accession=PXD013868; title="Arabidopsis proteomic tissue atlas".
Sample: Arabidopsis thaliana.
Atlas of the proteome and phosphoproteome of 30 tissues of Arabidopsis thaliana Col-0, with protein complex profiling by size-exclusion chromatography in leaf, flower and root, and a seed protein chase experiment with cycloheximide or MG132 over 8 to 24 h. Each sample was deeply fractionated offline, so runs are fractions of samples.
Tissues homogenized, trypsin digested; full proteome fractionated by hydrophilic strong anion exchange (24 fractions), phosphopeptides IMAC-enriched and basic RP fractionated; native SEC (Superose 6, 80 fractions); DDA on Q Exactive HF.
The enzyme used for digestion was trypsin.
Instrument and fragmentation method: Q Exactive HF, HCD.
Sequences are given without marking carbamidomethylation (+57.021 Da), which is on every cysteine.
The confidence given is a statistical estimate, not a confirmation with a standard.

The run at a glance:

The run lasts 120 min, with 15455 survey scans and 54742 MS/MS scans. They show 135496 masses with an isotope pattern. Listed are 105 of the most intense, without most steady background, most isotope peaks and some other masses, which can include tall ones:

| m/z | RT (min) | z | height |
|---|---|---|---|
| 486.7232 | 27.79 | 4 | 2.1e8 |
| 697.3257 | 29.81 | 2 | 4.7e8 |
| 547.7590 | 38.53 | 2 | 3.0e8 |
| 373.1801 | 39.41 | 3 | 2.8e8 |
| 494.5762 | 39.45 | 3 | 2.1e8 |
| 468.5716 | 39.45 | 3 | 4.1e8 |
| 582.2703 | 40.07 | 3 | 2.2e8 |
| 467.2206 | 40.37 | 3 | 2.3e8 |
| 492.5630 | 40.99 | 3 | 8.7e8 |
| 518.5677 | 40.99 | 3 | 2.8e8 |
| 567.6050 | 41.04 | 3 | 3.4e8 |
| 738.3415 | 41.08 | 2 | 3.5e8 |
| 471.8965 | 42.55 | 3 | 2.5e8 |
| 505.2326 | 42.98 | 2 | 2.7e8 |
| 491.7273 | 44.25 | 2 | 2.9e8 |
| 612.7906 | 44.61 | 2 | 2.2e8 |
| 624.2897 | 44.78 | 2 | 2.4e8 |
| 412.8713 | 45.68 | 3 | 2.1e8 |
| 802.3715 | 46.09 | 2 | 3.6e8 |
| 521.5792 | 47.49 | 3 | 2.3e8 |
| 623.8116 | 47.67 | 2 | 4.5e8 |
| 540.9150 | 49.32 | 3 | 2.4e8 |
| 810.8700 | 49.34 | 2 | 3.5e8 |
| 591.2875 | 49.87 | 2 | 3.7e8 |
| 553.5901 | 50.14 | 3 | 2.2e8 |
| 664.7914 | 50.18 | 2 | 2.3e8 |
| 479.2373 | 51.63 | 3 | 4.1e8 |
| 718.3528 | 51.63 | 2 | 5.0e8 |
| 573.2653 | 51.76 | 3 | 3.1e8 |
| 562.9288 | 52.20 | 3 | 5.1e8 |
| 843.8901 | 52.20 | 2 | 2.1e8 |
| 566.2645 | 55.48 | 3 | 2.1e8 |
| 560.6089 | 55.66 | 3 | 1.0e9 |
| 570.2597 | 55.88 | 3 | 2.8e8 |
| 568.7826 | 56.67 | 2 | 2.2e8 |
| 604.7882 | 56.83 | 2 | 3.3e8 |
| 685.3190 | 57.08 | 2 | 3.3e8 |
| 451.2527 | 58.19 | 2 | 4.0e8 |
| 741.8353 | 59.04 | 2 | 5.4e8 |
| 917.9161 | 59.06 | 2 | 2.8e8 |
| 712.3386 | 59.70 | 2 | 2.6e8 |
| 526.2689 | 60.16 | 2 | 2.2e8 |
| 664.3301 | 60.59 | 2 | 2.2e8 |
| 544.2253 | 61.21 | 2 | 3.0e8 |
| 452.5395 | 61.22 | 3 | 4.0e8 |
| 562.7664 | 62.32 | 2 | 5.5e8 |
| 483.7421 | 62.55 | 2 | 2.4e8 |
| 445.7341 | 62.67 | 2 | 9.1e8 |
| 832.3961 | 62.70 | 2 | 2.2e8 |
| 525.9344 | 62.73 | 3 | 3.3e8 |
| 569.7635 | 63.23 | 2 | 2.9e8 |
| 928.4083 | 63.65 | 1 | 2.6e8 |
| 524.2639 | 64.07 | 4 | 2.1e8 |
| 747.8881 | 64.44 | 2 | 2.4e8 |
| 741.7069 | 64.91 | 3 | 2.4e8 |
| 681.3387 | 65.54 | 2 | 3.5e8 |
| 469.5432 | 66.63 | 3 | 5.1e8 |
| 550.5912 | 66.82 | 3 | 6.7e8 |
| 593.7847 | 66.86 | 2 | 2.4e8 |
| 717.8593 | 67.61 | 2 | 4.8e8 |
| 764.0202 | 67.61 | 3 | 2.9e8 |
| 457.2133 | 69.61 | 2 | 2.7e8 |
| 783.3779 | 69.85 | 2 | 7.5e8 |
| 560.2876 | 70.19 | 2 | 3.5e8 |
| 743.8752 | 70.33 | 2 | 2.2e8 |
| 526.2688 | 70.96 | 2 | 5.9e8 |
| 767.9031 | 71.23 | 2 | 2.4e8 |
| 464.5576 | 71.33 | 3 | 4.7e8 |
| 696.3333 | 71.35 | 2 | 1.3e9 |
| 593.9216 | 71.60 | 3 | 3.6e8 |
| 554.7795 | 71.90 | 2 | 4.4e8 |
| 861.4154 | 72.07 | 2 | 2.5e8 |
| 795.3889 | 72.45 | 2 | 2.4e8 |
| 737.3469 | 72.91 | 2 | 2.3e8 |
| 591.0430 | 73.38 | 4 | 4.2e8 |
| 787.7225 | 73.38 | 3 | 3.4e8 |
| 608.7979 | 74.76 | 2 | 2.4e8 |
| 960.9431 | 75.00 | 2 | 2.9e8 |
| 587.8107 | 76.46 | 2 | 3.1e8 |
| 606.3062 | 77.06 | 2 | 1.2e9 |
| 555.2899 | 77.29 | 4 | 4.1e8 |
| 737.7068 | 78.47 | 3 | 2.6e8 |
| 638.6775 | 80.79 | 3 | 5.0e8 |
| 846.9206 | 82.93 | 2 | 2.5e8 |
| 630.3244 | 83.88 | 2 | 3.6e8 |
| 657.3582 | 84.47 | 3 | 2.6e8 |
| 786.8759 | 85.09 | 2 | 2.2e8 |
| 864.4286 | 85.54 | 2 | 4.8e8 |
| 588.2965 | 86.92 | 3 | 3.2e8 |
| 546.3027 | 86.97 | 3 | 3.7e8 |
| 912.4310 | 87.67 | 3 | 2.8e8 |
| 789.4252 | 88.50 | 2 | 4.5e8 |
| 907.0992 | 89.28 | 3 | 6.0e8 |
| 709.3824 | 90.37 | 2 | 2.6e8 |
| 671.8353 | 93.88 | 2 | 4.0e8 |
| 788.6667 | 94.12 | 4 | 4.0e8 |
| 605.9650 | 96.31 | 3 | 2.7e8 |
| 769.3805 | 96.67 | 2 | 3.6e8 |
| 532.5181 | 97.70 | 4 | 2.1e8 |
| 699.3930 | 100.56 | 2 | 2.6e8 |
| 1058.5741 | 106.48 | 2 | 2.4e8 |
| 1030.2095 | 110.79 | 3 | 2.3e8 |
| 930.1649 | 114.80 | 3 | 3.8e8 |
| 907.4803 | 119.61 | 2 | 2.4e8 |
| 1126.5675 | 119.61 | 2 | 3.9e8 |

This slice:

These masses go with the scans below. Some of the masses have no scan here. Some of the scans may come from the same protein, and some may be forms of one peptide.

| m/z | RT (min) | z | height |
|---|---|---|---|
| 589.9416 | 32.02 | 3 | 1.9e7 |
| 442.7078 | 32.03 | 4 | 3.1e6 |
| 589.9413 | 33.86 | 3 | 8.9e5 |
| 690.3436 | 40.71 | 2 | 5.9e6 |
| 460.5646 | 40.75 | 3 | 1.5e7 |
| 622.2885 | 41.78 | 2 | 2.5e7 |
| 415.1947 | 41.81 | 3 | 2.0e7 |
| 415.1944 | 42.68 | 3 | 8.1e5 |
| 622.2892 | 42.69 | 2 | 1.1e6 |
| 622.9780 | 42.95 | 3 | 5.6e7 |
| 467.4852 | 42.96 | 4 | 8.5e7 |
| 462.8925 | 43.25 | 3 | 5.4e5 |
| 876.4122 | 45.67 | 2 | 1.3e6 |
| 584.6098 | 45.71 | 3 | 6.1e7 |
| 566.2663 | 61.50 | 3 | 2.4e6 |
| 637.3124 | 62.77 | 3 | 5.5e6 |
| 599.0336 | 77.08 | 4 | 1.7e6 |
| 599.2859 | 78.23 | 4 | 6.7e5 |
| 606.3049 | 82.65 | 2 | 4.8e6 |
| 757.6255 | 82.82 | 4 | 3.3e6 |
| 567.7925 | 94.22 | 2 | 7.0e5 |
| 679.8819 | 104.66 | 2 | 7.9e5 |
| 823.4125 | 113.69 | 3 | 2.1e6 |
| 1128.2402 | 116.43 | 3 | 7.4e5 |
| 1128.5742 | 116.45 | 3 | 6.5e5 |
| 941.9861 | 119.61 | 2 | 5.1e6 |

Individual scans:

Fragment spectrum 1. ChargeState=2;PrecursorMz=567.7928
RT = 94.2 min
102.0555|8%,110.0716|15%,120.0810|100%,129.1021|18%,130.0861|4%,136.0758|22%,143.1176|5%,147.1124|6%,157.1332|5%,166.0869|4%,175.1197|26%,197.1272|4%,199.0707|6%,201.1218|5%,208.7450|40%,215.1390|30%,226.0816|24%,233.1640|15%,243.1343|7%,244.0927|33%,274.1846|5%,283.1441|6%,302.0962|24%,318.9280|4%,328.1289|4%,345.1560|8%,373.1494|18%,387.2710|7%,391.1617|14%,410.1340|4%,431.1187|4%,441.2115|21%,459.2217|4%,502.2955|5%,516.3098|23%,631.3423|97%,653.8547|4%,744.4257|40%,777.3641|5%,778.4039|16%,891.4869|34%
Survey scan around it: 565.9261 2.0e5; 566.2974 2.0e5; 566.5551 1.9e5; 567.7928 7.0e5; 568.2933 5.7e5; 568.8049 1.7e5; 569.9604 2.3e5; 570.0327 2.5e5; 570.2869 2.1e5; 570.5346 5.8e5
Putative peptide: ENFIN[Deamidated]ELVR
Estimated confidence: 0.99
From: Large ribosomal subunit protein uL30x (RPL7C, P60039) (or a close relative)
Interpreted peaks:
102.0555 a1
120.0810 imm(F)
175.1197 y1
215.1390 internal EL-28
226.0816 b2-18
243.1343 internal EL
244.0927 b2
274.1846 y2
373.1494 b3-18
387.2710 y3
391.1617 b3
516.3098 y4
631.3423 y5
744.4257 y6
891.4869 y7

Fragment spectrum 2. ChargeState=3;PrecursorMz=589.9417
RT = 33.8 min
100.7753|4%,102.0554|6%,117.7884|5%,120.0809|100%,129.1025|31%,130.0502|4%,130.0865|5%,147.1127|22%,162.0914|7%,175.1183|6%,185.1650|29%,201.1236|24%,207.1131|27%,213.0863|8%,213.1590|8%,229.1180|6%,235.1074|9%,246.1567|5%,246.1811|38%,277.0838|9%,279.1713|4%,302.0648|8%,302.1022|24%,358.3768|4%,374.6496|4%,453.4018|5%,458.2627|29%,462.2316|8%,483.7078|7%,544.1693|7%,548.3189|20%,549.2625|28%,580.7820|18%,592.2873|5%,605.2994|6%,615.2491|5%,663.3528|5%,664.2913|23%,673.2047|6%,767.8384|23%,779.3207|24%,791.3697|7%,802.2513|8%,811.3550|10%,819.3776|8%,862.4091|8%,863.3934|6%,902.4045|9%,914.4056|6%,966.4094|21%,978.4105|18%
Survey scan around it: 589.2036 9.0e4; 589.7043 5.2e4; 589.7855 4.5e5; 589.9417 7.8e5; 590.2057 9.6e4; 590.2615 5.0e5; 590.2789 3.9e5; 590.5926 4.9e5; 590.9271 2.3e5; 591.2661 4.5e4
Putative peptide: KKEEFQDEEM[Oxidation]PDVK
Estimated confidence: 0.99
From: Probable ATP synthase 24 kDa subunit, mitochondrial (At2g21870, Q9SJ12)
Interpreted peaks:
102.0554 imm(E)
120.0809 imm(F)
129.1025 b2(2+)
130.0865 y1-17
147.1127 y1
246.1811 y2
458.2627 y4
605.2994 y5
811.3550 b13(2+)
863.3934 y7
914.4056 y8-64
978.4105 y8

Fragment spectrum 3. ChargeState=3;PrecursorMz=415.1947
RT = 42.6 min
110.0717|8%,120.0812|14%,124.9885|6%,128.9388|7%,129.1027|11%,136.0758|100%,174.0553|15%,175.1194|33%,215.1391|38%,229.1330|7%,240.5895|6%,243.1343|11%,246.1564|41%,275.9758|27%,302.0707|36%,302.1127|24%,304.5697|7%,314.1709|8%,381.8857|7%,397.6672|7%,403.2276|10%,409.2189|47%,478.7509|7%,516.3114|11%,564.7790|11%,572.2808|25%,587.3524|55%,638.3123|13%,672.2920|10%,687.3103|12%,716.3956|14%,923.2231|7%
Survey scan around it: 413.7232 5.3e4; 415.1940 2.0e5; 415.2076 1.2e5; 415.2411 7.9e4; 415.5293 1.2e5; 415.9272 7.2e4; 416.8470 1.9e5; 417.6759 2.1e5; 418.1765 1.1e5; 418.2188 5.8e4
Putative peptide: DGDRIDYYAR
Estimated confidence: 0.99
From: Beta-glucosidase 15 (BGLU15, O64879) (or a close relative)
Interpreted peaks:
136.0758 imm(Y)
175.1194 y1
229.1330 y2-17
246.1564 y2
409.2189 y3
478.7509 y7(2+)
564.7790 y9(2+)
572.2808 y4
672.2920 b6
687.3103 y5

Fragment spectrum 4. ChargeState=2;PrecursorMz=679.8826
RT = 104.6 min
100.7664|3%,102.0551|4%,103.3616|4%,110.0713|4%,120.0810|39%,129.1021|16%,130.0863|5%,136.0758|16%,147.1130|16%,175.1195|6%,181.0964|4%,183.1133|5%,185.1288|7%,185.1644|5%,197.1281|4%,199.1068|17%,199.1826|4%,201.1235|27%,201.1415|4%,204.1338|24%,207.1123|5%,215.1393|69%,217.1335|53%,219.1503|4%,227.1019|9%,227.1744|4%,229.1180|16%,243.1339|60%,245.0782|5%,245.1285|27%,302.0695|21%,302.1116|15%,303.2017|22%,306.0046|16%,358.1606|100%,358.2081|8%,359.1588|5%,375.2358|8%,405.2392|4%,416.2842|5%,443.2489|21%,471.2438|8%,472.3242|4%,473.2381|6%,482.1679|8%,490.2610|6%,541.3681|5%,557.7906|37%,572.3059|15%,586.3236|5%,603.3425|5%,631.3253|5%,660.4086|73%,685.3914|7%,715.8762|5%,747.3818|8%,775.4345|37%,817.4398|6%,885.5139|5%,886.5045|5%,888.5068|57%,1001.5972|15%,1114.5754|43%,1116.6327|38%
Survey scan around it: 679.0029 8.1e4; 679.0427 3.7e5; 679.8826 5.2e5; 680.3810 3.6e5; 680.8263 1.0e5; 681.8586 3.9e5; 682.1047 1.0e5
Putative peptide: LEDIIDPFLVGK
Estimated confidence: 0.99
From: Probable receptor-like protein kinase At2g39360 (At2g39360, O80623)
Interpreted peaks:
102.0551 imm(E)
120.0810 imm(F)
129.1021 y1-18
130.0863 y1-17
147.1130 y1
201.1235 internal DI-28
204.1338 y2
215.1393 a2
217.1335 internal PF-28
227.1744 internal II
229.1180 internal DI
243.1339 b2
245.0782 internal ED
245.1285 internal PF
303.2017 y3
358.1606 b3
416.2842 y4
443.2489 a4
471.2438 b4
473.2381 internal IDPF
660.4086 y6
775.4345 y7
888.5068 y8
1001.5972 y9
1116.6327 y10

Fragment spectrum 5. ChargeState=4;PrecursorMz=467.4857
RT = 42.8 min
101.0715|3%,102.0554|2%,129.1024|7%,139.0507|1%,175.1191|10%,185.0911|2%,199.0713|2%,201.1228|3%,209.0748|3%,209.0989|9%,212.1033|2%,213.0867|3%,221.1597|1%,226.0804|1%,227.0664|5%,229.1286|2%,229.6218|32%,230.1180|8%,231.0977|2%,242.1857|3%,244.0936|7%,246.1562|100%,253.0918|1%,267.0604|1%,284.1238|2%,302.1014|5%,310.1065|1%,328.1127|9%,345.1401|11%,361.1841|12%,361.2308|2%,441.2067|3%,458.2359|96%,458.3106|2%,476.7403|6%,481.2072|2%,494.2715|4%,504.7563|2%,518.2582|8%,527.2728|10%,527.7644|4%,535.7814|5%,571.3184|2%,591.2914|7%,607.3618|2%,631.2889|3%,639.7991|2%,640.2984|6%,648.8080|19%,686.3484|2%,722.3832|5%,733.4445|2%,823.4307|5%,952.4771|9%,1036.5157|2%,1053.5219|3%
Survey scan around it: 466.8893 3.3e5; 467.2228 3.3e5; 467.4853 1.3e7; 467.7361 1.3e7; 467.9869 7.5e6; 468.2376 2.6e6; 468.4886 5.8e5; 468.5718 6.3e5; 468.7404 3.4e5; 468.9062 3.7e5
Putative peptide: IKHDIDTETQDIPDAR
Estimated confidence: 0.99
From: Probable ATP synthase 24 kDa subunit, mitochondrial (At2g21870, Q9SJ12)
Interpreted peaks:
101.0715 imm(Q)
102.0554 imm(E)
175.1191 y1
185.0911 internal PD-28
213.0867 internal PD
229.1286 y2-17
229.6218 y4(2+)
231.0977 internal TE
242.1857 b2
244.0936 internal QD
246.1562 y2
253.0918 internal HD
284.1238 internal PDA
345.1401 internal TQD
361.1841 y3
361.2308 b3-18
441.2067 y4-17
458.2359 y4
476.7403 b8(2+)
481.2072 internal HDID
494.2715 b4
518.2582 b9-18(2+)
571.3184 y5
591.2914 b10(2+)
607.3618 b5
639.7991 b11-18(2+)
640.2984 b11-17(2+)
648.8080 b11(2+)
686.3484 y6
722.3832 b6
823.4307 b7
952.4771 b8
1053.5219 b9

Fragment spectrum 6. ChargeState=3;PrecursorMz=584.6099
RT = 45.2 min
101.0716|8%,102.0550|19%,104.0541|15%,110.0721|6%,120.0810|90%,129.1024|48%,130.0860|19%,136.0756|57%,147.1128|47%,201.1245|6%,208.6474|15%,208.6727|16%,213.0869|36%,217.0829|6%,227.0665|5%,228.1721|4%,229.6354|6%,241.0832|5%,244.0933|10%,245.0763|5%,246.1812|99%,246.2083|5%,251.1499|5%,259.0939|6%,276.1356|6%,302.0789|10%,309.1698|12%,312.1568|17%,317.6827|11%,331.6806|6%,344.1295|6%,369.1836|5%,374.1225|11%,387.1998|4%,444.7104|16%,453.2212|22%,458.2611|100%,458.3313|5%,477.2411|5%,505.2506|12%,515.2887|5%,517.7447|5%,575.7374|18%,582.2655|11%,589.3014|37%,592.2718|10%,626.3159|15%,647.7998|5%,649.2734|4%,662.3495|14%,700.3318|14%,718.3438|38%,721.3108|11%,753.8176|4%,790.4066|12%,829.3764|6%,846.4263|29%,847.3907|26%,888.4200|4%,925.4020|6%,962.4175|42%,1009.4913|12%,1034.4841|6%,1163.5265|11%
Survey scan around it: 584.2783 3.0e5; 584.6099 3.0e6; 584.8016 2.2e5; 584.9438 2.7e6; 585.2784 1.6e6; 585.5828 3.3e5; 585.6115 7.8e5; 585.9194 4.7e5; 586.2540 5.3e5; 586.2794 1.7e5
Relative to scan 2, this peptide measures about 16.00 Da lighter. Recurring here: scan 2's b2(2+), y1, y2 and y4. Moved by the same mass: scan 2's y5 to 589.3014, y7 to 847.3907, y8 to 962.4175.
Putative peptide: KKEEFQDEEMPDVK
Estimated confidence: 0.99
From: Probable ATP synthase 24 kDa subunit, mitochondrial (At2g21870, Q9SJ12)
Interpreted peaks:
101.0716 imm(Q)
102.0550 imm(E)
104.0541 imm(M)
120.0810 imm(F)
129.1024 b2(2+)
130.0860 y1-17
147.1128 y1
213.0869 internal PD
217.0829 internal DE-28
227.0665 internal DE-18
228.1721 y2-18
229.6354 y4(2+)
241.0832 internal EE-18
244.0933 internal QD
245.0763 internal DE
246.1812 y2
259.0939 internal EE
276.1356 internal FQ
312.1568 internal PDV
331.6806 b5(2+)
344.1295 internal MPD
374.1225 internal DEE
387.1998 b6-17(2+)
444.7104 b7-17(2+)
453.2212 b7(2+)
458.2611 y4
515.2887 b4
517.7447 b8(2+)
582.2655 b9(2+)
589.3014 y5
662.3495 b5
700.3318 y6-18
718.3438 y6
753.8176 b12(2+)
790.4066 b6
829.3764 y7-18
847.3907 y7
888.4200 b7-17
962.4175 y8
1034.4841 b8
1163.5265 b9

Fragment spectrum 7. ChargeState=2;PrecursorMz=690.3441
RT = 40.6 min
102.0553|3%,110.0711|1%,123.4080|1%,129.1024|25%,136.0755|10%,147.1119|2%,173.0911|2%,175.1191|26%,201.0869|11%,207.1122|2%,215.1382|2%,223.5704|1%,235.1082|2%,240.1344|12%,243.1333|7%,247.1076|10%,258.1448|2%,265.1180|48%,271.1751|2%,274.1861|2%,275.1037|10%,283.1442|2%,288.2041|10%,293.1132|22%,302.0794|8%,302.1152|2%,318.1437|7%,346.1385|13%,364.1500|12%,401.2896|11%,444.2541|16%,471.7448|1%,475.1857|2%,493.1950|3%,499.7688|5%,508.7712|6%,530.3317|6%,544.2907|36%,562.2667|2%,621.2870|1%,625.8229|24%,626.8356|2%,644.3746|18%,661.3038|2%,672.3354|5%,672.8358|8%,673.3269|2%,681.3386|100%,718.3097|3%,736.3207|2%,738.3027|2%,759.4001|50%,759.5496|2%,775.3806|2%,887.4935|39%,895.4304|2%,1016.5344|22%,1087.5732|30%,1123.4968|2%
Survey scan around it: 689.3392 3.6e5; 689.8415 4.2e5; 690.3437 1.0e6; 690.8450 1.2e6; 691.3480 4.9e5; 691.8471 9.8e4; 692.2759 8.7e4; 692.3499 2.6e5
Putative peptide: EYAEKDNELIR
Estimated confidence: 0.99
From: Large ribosomal subunit protein uL30x (RPL7C, P60039)
Interpreted peaks:
102.0553 a1
136.0755 imm(Y)
173.0911 internal AE-28
175.1191 y1
201.0869 internal AE
207.1122 internal YA-28
215.1382 internal EL-28
235.1082 internal YA
240.1344 internal EK-18
243.1333 internal EL
258.1448 internal EK
265.1180 a2
271.1751 y2-17
275.1037 b2-18
288.2041 y2
293.1132 b2
346.1385 b3-18
364.1500 b3
401.2896 y3
444.2541 y7(2+)
475.1857 b4-18
493.1950 b4
499.7688 y8-18(2+)
508.7712 y8(2+)
530.3317 y4
544.2907 y9(2+)
621.2870 b5
625.8229 y10(2+)
644.3746 y5
681.3386 precursor-18(2+)
718.3097 b6-18
736.3207 b6
759.4001 y6
887.4935 y7
1016.5344 y8
1087.5732 y9

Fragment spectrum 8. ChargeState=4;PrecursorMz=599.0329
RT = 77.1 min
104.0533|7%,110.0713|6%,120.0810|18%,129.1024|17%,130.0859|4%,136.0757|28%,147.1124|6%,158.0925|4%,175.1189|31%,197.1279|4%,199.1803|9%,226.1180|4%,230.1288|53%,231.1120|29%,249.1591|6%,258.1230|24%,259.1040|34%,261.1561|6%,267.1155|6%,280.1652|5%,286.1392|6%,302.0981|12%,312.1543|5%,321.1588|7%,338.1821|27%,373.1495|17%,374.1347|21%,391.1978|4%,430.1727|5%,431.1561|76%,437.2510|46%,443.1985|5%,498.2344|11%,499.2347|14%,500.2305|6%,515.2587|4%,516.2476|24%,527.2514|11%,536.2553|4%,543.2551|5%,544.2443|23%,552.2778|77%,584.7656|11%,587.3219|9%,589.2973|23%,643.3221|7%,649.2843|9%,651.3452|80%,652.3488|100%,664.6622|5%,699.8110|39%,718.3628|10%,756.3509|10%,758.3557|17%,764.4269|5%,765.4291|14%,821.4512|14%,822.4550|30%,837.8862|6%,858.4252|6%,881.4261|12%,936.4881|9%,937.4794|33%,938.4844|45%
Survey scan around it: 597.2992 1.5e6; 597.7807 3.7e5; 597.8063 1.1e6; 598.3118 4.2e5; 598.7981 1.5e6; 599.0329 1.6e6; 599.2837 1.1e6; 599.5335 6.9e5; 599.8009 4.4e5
Putative peptide: FKDPVMYITEN[Deamidated]GRDEFSTNK at M+1
Estimated confidence: 0.80
Alternative assignments: other 0.20
From: Beta-glucosidase 15 (BGLU15, O64879), if the peptide is right
Interpreted peaks:
104.0533 imm(M)
120.0810 imm(F)
129.1024 y1-18
130.0859 y1-17
136.0757 imm(Y)
147.1124 y1
261.1561 y2
391.1978 b3
527.2514 y9(2+)
584.7656 y10(2+)
587.3219 b5
649.2843 y11(2+)
699.8110 y12(2+)
718.3628 b6
756.3509 y13(2+)
837.8862 y14(2+)
881.4261 b7

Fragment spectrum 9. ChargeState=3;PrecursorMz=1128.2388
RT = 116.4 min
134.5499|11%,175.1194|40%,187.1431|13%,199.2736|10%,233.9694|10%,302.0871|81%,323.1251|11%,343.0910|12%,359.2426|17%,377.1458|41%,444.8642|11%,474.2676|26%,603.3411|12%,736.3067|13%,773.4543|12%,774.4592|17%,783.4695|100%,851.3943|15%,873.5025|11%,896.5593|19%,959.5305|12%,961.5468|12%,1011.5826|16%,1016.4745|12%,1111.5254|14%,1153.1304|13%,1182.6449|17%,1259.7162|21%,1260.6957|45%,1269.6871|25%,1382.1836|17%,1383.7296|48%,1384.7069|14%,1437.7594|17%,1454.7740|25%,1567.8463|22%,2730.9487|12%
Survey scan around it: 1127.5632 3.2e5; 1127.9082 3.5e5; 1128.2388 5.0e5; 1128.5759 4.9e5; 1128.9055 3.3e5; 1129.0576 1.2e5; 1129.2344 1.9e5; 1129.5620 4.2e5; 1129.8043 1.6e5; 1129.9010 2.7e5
Putative peptide: LNDENGQLMGVDTSNLLIANSGNDLPVIDLAR at M+1
Estimated confidence: 0.85
Alternative assignments: other 0.15
From: Damage-control phosphatase ARMT1-like metal-binding domain-containing protein (At4g35360, A0A654FVS7)
Interpreted peaks:
175.1194 y1
359.2426 y3
474.2676 y4
783.4695 y7
896.5593 y8
1011.5826 y9
1182.6449 y11
1269.6871 y12
1383.7296 y13
1437.7594 y14-17
1454.7740 y14
1567.8463 y15

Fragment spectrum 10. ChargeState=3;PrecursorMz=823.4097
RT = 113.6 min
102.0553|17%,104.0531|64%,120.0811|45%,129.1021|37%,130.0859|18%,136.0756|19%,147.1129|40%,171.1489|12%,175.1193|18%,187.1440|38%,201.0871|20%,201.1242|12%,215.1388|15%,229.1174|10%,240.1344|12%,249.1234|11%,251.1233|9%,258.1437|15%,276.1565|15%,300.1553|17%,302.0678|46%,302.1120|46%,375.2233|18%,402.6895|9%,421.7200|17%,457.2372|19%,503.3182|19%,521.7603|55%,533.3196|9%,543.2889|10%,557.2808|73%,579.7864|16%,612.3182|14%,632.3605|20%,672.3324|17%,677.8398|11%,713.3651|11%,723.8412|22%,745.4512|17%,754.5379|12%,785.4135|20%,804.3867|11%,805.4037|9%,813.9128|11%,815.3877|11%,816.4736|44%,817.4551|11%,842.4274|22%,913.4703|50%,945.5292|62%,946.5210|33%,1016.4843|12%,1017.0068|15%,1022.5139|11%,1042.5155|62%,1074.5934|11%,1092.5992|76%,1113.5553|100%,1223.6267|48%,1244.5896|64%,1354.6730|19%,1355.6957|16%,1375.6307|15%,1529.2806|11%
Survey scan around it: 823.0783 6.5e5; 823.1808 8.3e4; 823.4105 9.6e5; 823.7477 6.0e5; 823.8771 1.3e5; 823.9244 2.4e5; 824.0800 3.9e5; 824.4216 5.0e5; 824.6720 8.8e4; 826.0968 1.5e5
Putative peptide: RGLTDELGAEAMMFEALEKVEK at M+1
Estimated confidence: 0.99
From: Probable ATP synthase 24 kDa subunit, mitochondrial (At2g21870, Q9SJ12)
Interpreted peaks:
102.0553 imm(E)
104.0531 imm(M)
120.0811 imm(F)
129.1021 y1-18
130.0859 y1-17
147.1129 y1
187.1440 internal LT-28
201.0871 internal AE
201.1242 internal VE-28
215.1388 internal LT
229.1174 internal VE
258.1437 y2-18
276.1565 y2
300.1553 internal ELG
375.2233 y3
421.7200 b8(2+)
457.2372 b9(2+)
503.3182 y4
521.7603 b10(2+)
543.2889 b5
557.2808 b11(2+)
612.3182 y10(2+)
632.3605 y5
672.3324 b6
677.8398 y11(2+)
713.3651 y12(2+)
745.4512 y6
785.4135 b7
804.3867 y14-18(2+)
816.4736 y7
842.4274 b8
913.4703 b9
945.5292 y8
1042.5155 b10
1074.5934 y9-18
1092.5992 y9
1113.5553 b11
1223.6267 y10
1244.5896 b12
1354.6730 y11
1375.6307 b13

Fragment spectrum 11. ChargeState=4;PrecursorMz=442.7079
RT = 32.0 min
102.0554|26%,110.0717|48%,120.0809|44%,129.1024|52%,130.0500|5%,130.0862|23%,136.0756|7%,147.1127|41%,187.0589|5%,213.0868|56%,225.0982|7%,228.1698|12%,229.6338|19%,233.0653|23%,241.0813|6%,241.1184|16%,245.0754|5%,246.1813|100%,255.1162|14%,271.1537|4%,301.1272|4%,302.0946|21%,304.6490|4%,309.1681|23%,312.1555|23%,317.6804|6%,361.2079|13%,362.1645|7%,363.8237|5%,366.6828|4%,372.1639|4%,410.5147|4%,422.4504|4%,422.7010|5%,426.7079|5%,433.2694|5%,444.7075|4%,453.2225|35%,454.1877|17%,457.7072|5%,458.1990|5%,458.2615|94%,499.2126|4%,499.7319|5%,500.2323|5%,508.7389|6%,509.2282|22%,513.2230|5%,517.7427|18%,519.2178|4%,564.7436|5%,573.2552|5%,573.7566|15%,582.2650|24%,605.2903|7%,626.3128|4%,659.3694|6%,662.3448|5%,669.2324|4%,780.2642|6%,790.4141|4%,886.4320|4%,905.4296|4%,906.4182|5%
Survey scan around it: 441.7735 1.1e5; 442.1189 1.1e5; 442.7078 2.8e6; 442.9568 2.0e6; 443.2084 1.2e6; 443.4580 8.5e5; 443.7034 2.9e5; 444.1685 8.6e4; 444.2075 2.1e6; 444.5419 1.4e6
Same neutral mass as scan 2, at another charge, but 2 min earlier. The peaks in common include scan 2's b2(2+), y1, y2, y4 and y5.
Putative peptide: KKEEFQDEEM[Oxidation]PDVK
Estimated confidence: 0.99
From: Probable ATP synthase 24 kDa subunit, mitochondrial (At2g21870, Q9SJ12)
Interpreted peaks:
102.0554 imm(E)
120.0809 imm(F)
129.1024 b2(2+)
130.0862 y1-17
147.1127 y1
213.0868 internal PD
228.1698 y2-18
229.6338 y4(2+)
245.0754 internal DE
246.1813 y2
312.1555 internal PDV
361.2079 y3
426.7079 precursor-64(4+)
444.7075 b7-17(2+)
453.2225 b7(2+)
458.2615 y4
508.7389 b8-18(2+)
509.2282 b8-17(2+)
517.7427 b8(2+)
573.2552 b9-18(2+)
573.7566 b9-17(2+)
582.2650 b9(2+)
605.2903 y5
662.3448 b5
790.4141 b6
905.4296 b7

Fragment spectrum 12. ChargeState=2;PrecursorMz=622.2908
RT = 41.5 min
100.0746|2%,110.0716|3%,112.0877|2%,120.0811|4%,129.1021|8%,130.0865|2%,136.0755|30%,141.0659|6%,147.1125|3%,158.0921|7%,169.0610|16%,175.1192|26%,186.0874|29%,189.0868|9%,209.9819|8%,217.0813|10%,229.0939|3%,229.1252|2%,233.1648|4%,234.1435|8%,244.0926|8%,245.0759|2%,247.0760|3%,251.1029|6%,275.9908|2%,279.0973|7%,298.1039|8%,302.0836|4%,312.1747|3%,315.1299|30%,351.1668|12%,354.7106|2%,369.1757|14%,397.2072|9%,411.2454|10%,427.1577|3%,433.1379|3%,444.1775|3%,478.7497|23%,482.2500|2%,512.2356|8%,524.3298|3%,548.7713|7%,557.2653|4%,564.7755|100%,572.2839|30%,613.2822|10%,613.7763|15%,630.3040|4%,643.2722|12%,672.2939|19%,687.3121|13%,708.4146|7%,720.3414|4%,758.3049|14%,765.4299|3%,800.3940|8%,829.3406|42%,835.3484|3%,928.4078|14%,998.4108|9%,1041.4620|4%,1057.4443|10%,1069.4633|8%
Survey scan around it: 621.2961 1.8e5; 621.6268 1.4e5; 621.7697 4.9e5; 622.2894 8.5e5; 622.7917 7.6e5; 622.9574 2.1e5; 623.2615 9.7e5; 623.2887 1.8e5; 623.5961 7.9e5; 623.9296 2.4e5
Same neutral mass as scan 3, in a different charge state. Shared peaks include scan 3's b6, y1, y4, y5, y7(2+) and y9(2+).
Putative peptide: DGDRIDYYAR
Estimated confidence: 0.99
From: Beta-glucosidase 15 (BGLU15, O64879) (or a close relative)
Interpreted peaks:
112.0877 imm(R-17)
136.0755 imm(Y)
158.0921 y1-17
175.1192 y1
229.1252 y2-17
251.1029 internal DY-28
279.0973 internal DY
427.1577 b4-17
444.1775 b4
478.7497 y7(2+)
557.2653 b5
564.7755 y9(2+)
572.2839 y4
613.2822 precursor-18(2+)
613.7763 precursor-17(2+)
672.2939 b6
687.3121 y5
800.3940 y6
835.3484 b7
998.4108 b8
1041.4620 a9
1069.4633 b9
Probable second peptide in the scan: ANEVADMDYSK (2+), giving y1 147.1125, b2 186.0874, y2 234.1435, b3 315.1299, y3 397.2072, y4 512.2356, y5 643.2722, y6 758.3049, y7 829.3406, y8 928.4078, y9 1057.4443

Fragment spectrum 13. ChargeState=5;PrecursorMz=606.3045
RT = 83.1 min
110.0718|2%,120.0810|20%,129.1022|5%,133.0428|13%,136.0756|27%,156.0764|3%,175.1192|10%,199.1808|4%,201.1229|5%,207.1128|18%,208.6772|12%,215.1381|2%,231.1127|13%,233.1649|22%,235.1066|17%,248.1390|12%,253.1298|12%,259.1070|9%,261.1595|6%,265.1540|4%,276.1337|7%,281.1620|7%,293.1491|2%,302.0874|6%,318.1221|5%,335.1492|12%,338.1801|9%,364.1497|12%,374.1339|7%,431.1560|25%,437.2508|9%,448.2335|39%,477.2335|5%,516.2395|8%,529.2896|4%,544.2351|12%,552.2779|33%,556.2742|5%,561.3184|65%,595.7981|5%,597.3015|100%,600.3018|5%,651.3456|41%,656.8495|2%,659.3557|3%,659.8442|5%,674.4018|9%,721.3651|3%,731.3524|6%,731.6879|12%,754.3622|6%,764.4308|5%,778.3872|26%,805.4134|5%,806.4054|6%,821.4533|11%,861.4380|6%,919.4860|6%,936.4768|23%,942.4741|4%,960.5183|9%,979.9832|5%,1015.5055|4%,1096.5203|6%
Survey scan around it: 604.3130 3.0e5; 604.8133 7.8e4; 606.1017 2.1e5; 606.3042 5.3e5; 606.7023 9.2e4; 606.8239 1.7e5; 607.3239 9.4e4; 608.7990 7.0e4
Putative peptide: YAEILEDLKKDPESHGGPPDCILLCR at M+2
Estimated confidence: 0.90
From: Damage-control phosphatase ARMT1-like metal-binding domain-containing protein (At4g35360, A0A654FVS7)
Interpreted peaks:
110.0718 imm(H)
133.0428 imm(C(cam))
136.0756 imm(Y)
175.1192 y1
207.1128 a2
235.1066 b2
281.1620 y4(2+)
318.1221 y2-17
335.1492 y2
364.1497 b3
448.2335 y3
477.2335 b4
561.3184 y4
659.8442 b11(2+)
674.4018 y5
731.3524 b20(3+)
731.6879 b20(3+) isotope
1096.5203 b20(2+)

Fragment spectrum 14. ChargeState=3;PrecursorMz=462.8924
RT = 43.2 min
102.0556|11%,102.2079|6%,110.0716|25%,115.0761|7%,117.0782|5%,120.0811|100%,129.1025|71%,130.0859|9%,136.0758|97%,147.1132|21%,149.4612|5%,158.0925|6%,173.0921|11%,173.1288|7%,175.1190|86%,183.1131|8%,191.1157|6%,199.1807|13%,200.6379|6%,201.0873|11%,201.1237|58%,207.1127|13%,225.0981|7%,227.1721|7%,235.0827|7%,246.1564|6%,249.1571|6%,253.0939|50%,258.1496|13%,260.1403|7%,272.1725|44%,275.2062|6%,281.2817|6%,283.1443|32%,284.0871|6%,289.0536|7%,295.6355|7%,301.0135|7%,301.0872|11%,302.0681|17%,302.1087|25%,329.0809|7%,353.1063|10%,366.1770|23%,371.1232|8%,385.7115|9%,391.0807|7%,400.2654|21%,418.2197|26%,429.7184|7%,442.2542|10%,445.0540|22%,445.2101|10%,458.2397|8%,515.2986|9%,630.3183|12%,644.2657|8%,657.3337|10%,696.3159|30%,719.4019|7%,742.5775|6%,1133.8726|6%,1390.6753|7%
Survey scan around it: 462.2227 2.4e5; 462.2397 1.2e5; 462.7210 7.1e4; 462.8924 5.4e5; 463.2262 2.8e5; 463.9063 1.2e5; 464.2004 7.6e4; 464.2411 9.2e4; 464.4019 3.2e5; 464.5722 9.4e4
Putative peptide: DHLYDLDDKPR
Estimated confidence: 0.99
From: Probable receptor-like protein kinase At2g39360 (At2g39360, O80623)
Interpreted peaks:
110.0716 imm(H)
136.0758 imm(Y)
158.0925 y1-17
175.1190 y1
200.6379 y3(2+)
225.0981 a2
235.0827 b2-18
253.0939 b2
258.1496 y4(2+)
272.1725 y2
366.1770 b3
400.2654 y3
429.7184 y7(2+)
515.2986 y4
630.3183 y5
644.2657 b5

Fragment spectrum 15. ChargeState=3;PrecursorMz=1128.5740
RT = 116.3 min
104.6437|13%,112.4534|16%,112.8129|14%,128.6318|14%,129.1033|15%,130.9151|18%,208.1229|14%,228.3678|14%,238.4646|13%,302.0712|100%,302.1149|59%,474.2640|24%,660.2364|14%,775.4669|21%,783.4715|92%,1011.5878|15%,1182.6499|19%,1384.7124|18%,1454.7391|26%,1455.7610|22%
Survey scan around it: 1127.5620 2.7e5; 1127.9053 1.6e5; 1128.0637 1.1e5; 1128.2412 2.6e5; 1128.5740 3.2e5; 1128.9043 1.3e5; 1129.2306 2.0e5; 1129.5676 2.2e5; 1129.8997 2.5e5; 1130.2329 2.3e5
Putative peptide: LNDENGQLMGVDTSNLLIANSGNDLPVIDLAR at M+2
Estimated confidence: 0.40
Alternative assignments: LNDENGQLMGVDTSNLLIAN[Deamidated]SGNDLPVIDLAR at M+1 0.10; other 0.50
From: Damage-control phosphatase ARMT1-like metal-binding domain-containing protein (At4g35360, A0A654FVS7), if the peptide is right
Interpreted peaks (best match):
474.2640 y4
783.4715 y7
1011.5878 y9
1182.6499 y11
1454.7391 y14
1455.7610 y28(2+)

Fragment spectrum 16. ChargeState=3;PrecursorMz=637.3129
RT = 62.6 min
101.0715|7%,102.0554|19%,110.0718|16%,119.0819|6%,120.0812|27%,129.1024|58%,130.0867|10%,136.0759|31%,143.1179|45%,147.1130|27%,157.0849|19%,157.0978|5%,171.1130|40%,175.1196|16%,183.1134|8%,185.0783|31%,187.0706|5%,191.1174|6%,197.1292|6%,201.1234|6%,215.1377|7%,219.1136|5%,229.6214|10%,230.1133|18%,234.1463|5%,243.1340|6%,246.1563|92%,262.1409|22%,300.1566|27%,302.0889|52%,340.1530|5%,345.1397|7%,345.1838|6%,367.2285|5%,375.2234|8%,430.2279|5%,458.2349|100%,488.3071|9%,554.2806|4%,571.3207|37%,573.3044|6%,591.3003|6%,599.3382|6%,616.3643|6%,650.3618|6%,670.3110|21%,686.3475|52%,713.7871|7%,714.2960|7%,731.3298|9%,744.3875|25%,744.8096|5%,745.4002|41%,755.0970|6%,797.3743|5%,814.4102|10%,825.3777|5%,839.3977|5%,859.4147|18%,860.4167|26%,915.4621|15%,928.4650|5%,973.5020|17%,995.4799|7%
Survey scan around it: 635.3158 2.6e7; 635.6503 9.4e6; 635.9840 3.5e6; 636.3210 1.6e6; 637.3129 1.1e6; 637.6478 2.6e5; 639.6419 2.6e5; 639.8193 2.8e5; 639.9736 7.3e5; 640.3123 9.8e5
Against scan 5, the neutral mass is about 43.00 Da heavier. The peaks in common include scan 5's y1, y2, y4, y4(2+), y5 and y6. Moved by the same mass, divided by the ion's charge: scan 5's b5 to 650.3618, b8 to 995.4799, b11(2+) to 670.3110.
Putative peptide: [Carbamyl]-IKHDIDTETQDIPDAR
Estimated confidence: 0.75
Alternative assignments: other 0.25
From: Probable ATP synthase 24 kDa subunit, mitochondrial (At2g21870, Q9SJ12), if the peptide is right
Interpreted peaks:
101.0715 imm(Q)
102.0554 imm(E)
110.0718 imm(H)
129.1024 a1
157.0978 b1
175.1196 y1
187.0706 internal DA
229.6214 y4(2+)
230.1133 internal TQ
246.1563 y2
345.1397 internal TQD
458.2349 y4
571.3207 y5
650.3618 b5
670.3110 b11(2+)
686.3475 y6
797.3743 y7-17
814.4102 y7
859.4147 b15-18(2+)
915.4621 y8
995.4799 b8

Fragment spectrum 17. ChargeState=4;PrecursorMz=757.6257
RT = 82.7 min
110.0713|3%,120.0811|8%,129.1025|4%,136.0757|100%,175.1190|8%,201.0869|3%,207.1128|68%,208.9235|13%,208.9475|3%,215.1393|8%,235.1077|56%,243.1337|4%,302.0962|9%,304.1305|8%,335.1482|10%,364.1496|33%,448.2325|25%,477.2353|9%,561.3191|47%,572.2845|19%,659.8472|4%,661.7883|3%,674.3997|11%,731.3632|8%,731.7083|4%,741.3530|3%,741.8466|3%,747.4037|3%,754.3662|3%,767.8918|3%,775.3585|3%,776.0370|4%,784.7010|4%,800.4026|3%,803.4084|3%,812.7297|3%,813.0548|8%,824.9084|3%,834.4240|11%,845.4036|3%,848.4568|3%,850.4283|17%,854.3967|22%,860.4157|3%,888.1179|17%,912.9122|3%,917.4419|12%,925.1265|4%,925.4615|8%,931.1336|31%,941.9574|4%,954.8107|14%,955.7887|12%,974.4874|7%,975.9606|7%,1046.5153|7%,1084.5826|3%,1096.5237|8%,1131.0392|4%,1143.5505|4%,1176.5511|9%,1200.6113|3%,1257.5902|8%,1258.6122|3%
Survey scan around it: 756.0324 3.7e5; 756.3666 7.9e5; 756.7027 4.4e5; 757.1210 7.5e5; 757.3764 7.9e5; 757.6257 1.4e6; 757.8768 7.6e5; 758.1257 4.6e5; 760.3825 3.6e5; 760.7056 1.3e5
Putative peptide: YAEILEDLKKDPESHGGPPDCILLCR at M+2
Estimated confidence: 0.99
From: Damage-control phosphatase ARMT1-like metal-binding domain-containing protein (At4g35360, A0A654FVS7)
Interpreted peaks:
110.0713 imm(H)
136.0757 imm(Y)
175.1190 y1
201.0869 internal AE
207.1128 a2
215.1393 internal EI-28
235.1077 b2
243.1337 internal EI
335.1482 y2
364.1496 b3
448.2325 y3
477.2353 b4
561.3191 y4
572.2845 y9(2+)
659.8472 b11(2+)
674.3997 y5
731.3632 b20(3+)
741.3530 y13(2+)
784.7010 b21(3+)
812.7297 y21(3+)
834.4240 y6
845.4036 y15-18(2+)
850.4283 y22(3+)
854.3967 y15(2+)
888.1179 y23(3+)
931.1336 y24(3+)
941.9574 b17(2+)
954.8107 y25(3+)
975.9606 y17(2+)
1046.5153 y8
1096.5237 b20(2+)
1143.5505 y9
1176.5511 b21(2+)
1257.5902 y11

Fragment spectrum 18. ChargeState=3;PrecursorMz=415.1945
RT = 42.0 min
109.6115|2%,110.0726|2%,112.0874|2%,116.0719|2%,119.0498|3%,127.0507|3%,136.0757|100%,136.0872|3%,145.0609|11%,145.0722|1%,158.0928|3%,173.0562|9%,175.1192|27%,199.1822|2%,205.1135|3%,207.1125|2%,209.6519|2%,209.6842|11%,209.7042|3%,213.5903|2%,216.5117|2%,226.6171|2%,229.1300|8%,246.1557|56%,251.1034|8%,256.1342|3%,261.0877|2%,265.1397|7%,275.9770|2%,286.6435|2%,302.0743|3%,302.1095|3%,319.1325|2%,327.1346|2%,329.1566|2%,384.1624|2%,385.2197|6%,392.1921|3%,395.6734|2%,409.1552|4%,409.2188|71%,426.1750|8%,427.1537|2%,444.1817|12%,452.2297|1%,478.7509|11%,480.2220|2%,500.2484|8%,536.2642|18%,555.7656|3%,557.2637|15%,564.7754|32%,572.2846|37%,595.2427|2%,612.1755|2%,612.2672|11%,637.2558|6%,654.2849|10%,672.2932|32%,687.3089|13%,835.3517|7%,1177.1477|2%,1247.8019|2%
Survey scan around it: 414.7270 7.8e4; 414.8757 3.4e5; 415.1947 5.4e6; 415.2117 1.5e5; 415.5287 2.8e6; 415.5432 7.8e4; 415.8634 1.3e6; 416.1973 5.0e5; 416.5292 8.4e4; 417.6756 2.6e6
The same precursor as scan 3. Recurring here: that scan's b6, y1, y2, y3, y4, y5, y7(2+) and y9(2+).
Putative peptide: DGDRIDYYAR
Estimated confidence: 0.99
From: Beta-glucosidase 15 (BGLU15, O64879) (or a close relative)
Interpreted peaks:
112.0874 imm(R-17)
136.0757 imm(Y)
145.0609 a2
158.0928 y1-17
173.0562 b2
175.1192 y1
205.1135 y3(2+)
213.5903 b4-18(2+)
229.1300 y2-17
246.1557 y2
286.6435 y4(2+)
327.1346 internal YY
329.1566 internal GDR
385.2197 internal DRI
392.1921 y3-17
409.2188 y3
426.1750 b4-18
427.1537 b4-17
444.1817 b4
478.7509 y7(2+)
500.2484 internal DRID
536.2642 y8(2+)
555.7656 y9-18(2+)
557.2637 b5
564.7754 y9(2+)
572.2846 y4
654.2849 b6-18
672.2932 b6
687.3089 y5
835.3517 b7

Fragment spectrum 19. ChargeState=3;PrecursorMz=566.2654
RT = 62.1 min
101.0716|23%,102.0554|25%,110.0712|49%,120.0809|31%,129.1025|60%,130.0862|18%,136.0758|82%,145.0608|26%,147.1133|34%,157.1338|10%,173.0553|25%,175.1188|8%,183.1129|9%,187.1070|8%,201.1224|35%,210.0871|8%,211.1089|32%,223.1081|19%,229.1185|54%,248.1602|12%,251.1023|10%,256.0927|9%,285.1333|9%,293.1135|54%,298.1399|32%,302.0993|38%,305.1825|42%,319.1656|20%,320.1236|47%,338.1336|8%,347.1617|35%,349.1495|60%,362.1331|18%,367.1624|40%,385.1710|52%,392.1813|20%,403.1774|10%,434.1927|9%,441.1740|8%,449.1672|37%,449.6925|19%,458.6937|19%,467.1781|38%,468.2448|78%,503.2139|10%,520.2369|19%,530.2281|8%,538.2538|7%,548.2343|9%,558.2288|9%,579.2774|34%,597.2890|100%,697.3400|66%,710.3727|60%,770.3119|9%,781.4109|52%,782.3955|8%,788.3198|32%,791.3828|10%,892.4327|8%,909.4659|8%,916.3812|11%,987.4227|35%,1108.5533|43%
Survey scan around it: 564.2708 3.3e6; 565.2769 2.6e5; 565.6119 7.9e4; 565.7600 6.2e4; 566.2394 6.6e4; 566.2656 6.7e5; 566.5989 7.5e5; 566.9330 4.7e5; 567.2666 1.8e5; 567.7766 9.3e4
Putative peptide: not identified

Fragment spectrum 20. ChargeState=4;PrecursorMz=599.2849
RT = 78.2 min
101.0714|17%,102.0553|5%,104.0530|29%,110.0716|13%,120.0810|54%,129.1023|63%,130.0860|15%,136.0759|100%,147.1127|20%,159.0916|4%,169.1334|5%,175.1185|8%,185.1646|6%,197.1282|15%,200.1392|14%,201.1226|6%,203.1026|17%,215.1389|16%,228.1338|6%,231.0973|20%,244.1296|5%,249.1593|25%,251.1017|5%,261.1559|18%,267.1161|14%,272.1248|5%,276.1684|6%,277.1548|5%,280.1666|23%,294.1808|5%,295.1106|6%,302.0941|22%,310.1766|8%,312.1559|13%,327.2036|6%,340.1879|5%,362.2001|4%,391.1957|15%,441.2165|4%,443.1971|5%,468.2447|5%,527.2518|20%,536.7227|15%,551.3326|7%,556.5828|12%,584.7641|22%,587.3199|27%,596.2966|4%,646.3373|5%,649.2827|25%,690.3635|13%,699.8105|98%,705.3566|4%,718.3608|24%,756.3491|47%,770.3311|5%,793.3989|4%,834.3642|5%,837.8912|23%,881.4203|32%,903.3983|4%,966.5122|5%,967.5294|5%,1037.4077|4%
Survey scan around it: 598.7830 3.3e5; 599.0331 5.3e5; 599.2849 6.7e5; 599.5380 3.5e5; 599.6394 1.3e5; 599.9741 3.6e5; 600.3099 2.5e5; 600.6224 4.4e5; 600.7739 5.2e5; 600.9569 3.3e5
Putative peptide: FKDPVMYITEN[Deamidated]GRDEFSTNK at M+2
Estimated confidence: 0.90
From: Beta-glucosidase 15 (BGLU15, O64879)
Interpreted peaks:
102.0553 imm(E)
104.0530 imm(M)
120.0810 imm(F)
129.1023 y1-18
130.0860 y1-17
136.0759 imm(Y)
147.1127 y1
169.1334 internal PV-28
197.1282 internal PV
203.1026 internal TE-28
215.1389 internal IT
231.0973 internal TE
244.1296 y2-17
249.1593 internal YI-28
261.1559 y2
267.1161 internal MY-28
276.1684 b2
277.1548 internal YI
295.1106 internal MY
312.1559 internal DPV
362.2001 y3
391.1957 b3
441.2165 b7(2+)
443.1971 internal DPVM
527.2518 y9(2+)
584.7641 y10(2+)
587.3199 b5
596.2966 y5
649.2827 y11(2+)
690.3635 a6
699.8105 y12(2+)
718.3608 b6
756.3491 y13(2+)
837.8912 y14(2+)
881.4203 b7
903.3983 y15(2+)

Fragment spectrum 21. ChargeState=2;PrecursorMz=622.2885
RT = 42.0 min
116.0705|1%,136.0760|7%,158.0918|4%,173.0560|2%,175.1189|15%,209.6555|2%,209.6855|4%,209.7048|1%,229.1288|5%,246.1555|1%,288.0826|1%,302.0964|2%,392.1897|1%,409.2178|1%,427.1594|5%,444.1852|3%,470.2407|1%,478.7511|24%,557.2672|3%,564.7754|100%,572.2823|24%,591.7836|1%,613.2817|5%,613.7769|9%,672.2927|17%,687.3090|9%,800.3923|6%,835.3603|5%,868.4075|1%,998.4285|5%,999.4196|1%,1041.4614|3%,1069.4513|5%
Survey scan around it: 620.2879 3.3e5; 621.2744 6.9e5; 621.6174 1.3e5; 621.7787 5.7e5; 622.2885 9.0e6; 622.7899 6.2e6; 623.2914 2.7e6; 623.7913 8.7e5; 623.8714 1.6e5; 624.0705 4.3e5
The same neutral mass as scan 3, at another charge. The peaks in common include scan 3's b6, y1, y2, y3, y4, y5, y7(2+) and y9(2+).
Putative peptide: DGDRIDYYAR
Estimated confidence: 0.99
From: Beta-glucosidase 15 (BGLU15, O64879) (or a close relative)
Interpreted peaks:
136.0760 imm(Y)
158.0918 y1-17
173.0560 b2
175.1189 y1
229.1288 y2-17
246.1555 y2
288.0826 b3
392.1897 y3-17
409.2178 y3
427.1594 b4-17
444.1852 b4
470.2407 y7-17(2+)
478.7511 y7(2+)
557.2672 b5
564.7754 y9(2+)
572.2823 y4
613.2817 precursor-18(2+)
613.7769 precursor-17(2+)
672.2927 b6
687.3090 y5
800.3923 y6
835.3603 b7
998.4285 b8
1041.4614 a9
1069.4513 b9

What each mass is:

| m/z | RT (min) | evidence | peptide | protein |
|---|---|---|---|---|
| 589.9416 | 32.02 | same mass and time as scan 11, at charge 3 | KKEEFQDEEM[Oxidation]PDVK | At2g21870 |
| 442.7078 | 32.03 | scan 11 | KKEEFQDEEM[Oxidation]PDVK | At2g21870 |
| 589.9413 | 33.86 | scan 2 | KKEEFQDEEM[Oxidation]PDVK | At2g21870 |
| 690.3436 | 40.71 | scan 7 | EYAEKDNELIR | RPL7C |
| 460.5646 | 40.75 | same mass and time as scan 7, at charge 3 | EYAEKDNELIR | RPL7C |
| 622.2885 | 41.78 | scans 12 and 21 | DGDRIDYYAR | BGLU15 (or a close relative) |
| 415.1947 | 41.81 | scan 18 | DGDRIDYYAR | BGLU15 (or a close relative) |
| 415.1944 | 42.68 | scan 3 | DGDRIDYYAR | BGLU15 (or a close relative) |
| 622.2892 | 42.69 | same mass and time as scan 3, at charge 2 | DGDRIDYYAR | BGLU15 (or a close relative) |
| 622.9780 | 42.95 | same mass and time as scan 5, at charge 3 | IKHDIDTETQDIPDAR | At2g21870 |
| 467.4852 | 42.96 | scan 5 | IKHDIDTETQDIPDAR | At2g21870 |
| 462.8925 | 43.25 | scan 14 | DHLYDLDDKPR | At2g39360 |
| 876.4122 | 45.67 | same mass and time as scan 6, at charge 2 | KKEEFQDEEMPDVK | At2g21870 |
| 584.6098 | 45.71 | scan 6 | KKEEFQDEEMPDVK | At2g21870 |
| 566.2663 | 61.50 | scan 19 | unknown | - |
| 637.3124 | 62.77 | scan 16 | [Carbamyl]-IKHDIDTETQDIPDAR (uncertain) | At2g21870, if the peptide is right |
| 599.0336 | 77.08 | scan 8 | FKDPVMYITEN[Deamidated]GRDEFSTNK at M+1 (uncertain) | BGLU15, if the peptide is right |
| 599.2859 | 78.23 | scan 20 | FKDPVMYITEN[Deamidated]GRDEFSTNK at M+2 | BGLU15 |
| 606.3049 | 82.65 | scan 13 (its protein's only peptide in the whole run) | YAEILEDLKKDPESHGGPPDCILLCR at M+2 | Damage-control phosphatase ARMT1-like metal-binding domain-containing protein (A0A654FVS7) (rests on one peptide) |
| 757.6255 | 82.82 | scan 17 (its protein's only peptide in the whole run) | YAEILEDLKKDPESHGGPPDCILLCR at M+2 | Damage-control phosphatase ARMT1-like metal-binding domain-containing protein (A0A654FVS7) (rests on one peptide) |
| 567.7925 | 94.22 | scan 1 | ENFIN[Deamidated]ELVR | RPL7C (or a close relative) |
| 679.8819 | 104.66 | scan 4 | LEDIIDPFLVGK | At2g39360 |
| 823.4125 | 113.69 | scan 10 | RGLTDELGAEAMMFEALEKVEK at M+1 | At2g21870 |
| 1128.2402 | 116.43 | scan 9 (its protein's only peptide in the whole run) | LNDENGQLMGVDTSNLLIANSGNDLPVIDLAR at M+1 | Damage-control phosphatase ARMT1-like metal-binding domain-containing protein (A0A654FVS7) (rests on one peptide) |
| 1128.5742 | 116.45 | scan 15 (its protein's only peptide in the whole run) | LNDENGQLMGVDTSNLLIANSGNDLPVIDLAR at M+2 (only a guess) | Damage-control phosphatase ARMT1-like metal-binding domain-containing protein (A0A654FVS7), if the peptide is right (rests on one peptide) |
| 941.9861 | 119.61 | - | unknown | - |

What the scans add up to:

- Scans 1 and 7: 2 peptides of Large ribosomal subunit protein uL30x (RPL7C, P60039). These scans cover residues 54-64 and 231-239 of its 242 residues. 1 of the peptides could also come from a close relative.
- Scans 2, 5, 6, 10 and 11: 3 peptides of Probable ATP synthase 24 kDa subunit, mitochondrial (At2g21870, Q9SJ12). These scans cover residues 103-118, 131-152 and 219-232 of its 240 residues. Scan 16 may belong here too.
- Scans 3, 12, 18, 20 and 21: 2 peptides of Beta-glucosidase 15 (BGLU15, O64879). These scans cover residues 404-423 and 428-437 of its 506 residues. 1 of the peptides could also come from a close relative. Scan 8 may belong here too.
- Scans 4 and 14: 2 peptides of Probable receptor-like protein kinase At2g39360 (At2g39360, O80623). These scans cover residues 570-580 and 713-724 of its 815 residues.
- Scans 9, 13 and 17: 2 peptides of Damage-control phosphatase ARMT1-like metal-binding domain-containing protein (At4g35360, A0A654FVS7). These scans cover residues 80-105 and 269-300 of its 367 residues. Scan 15 may belong here too.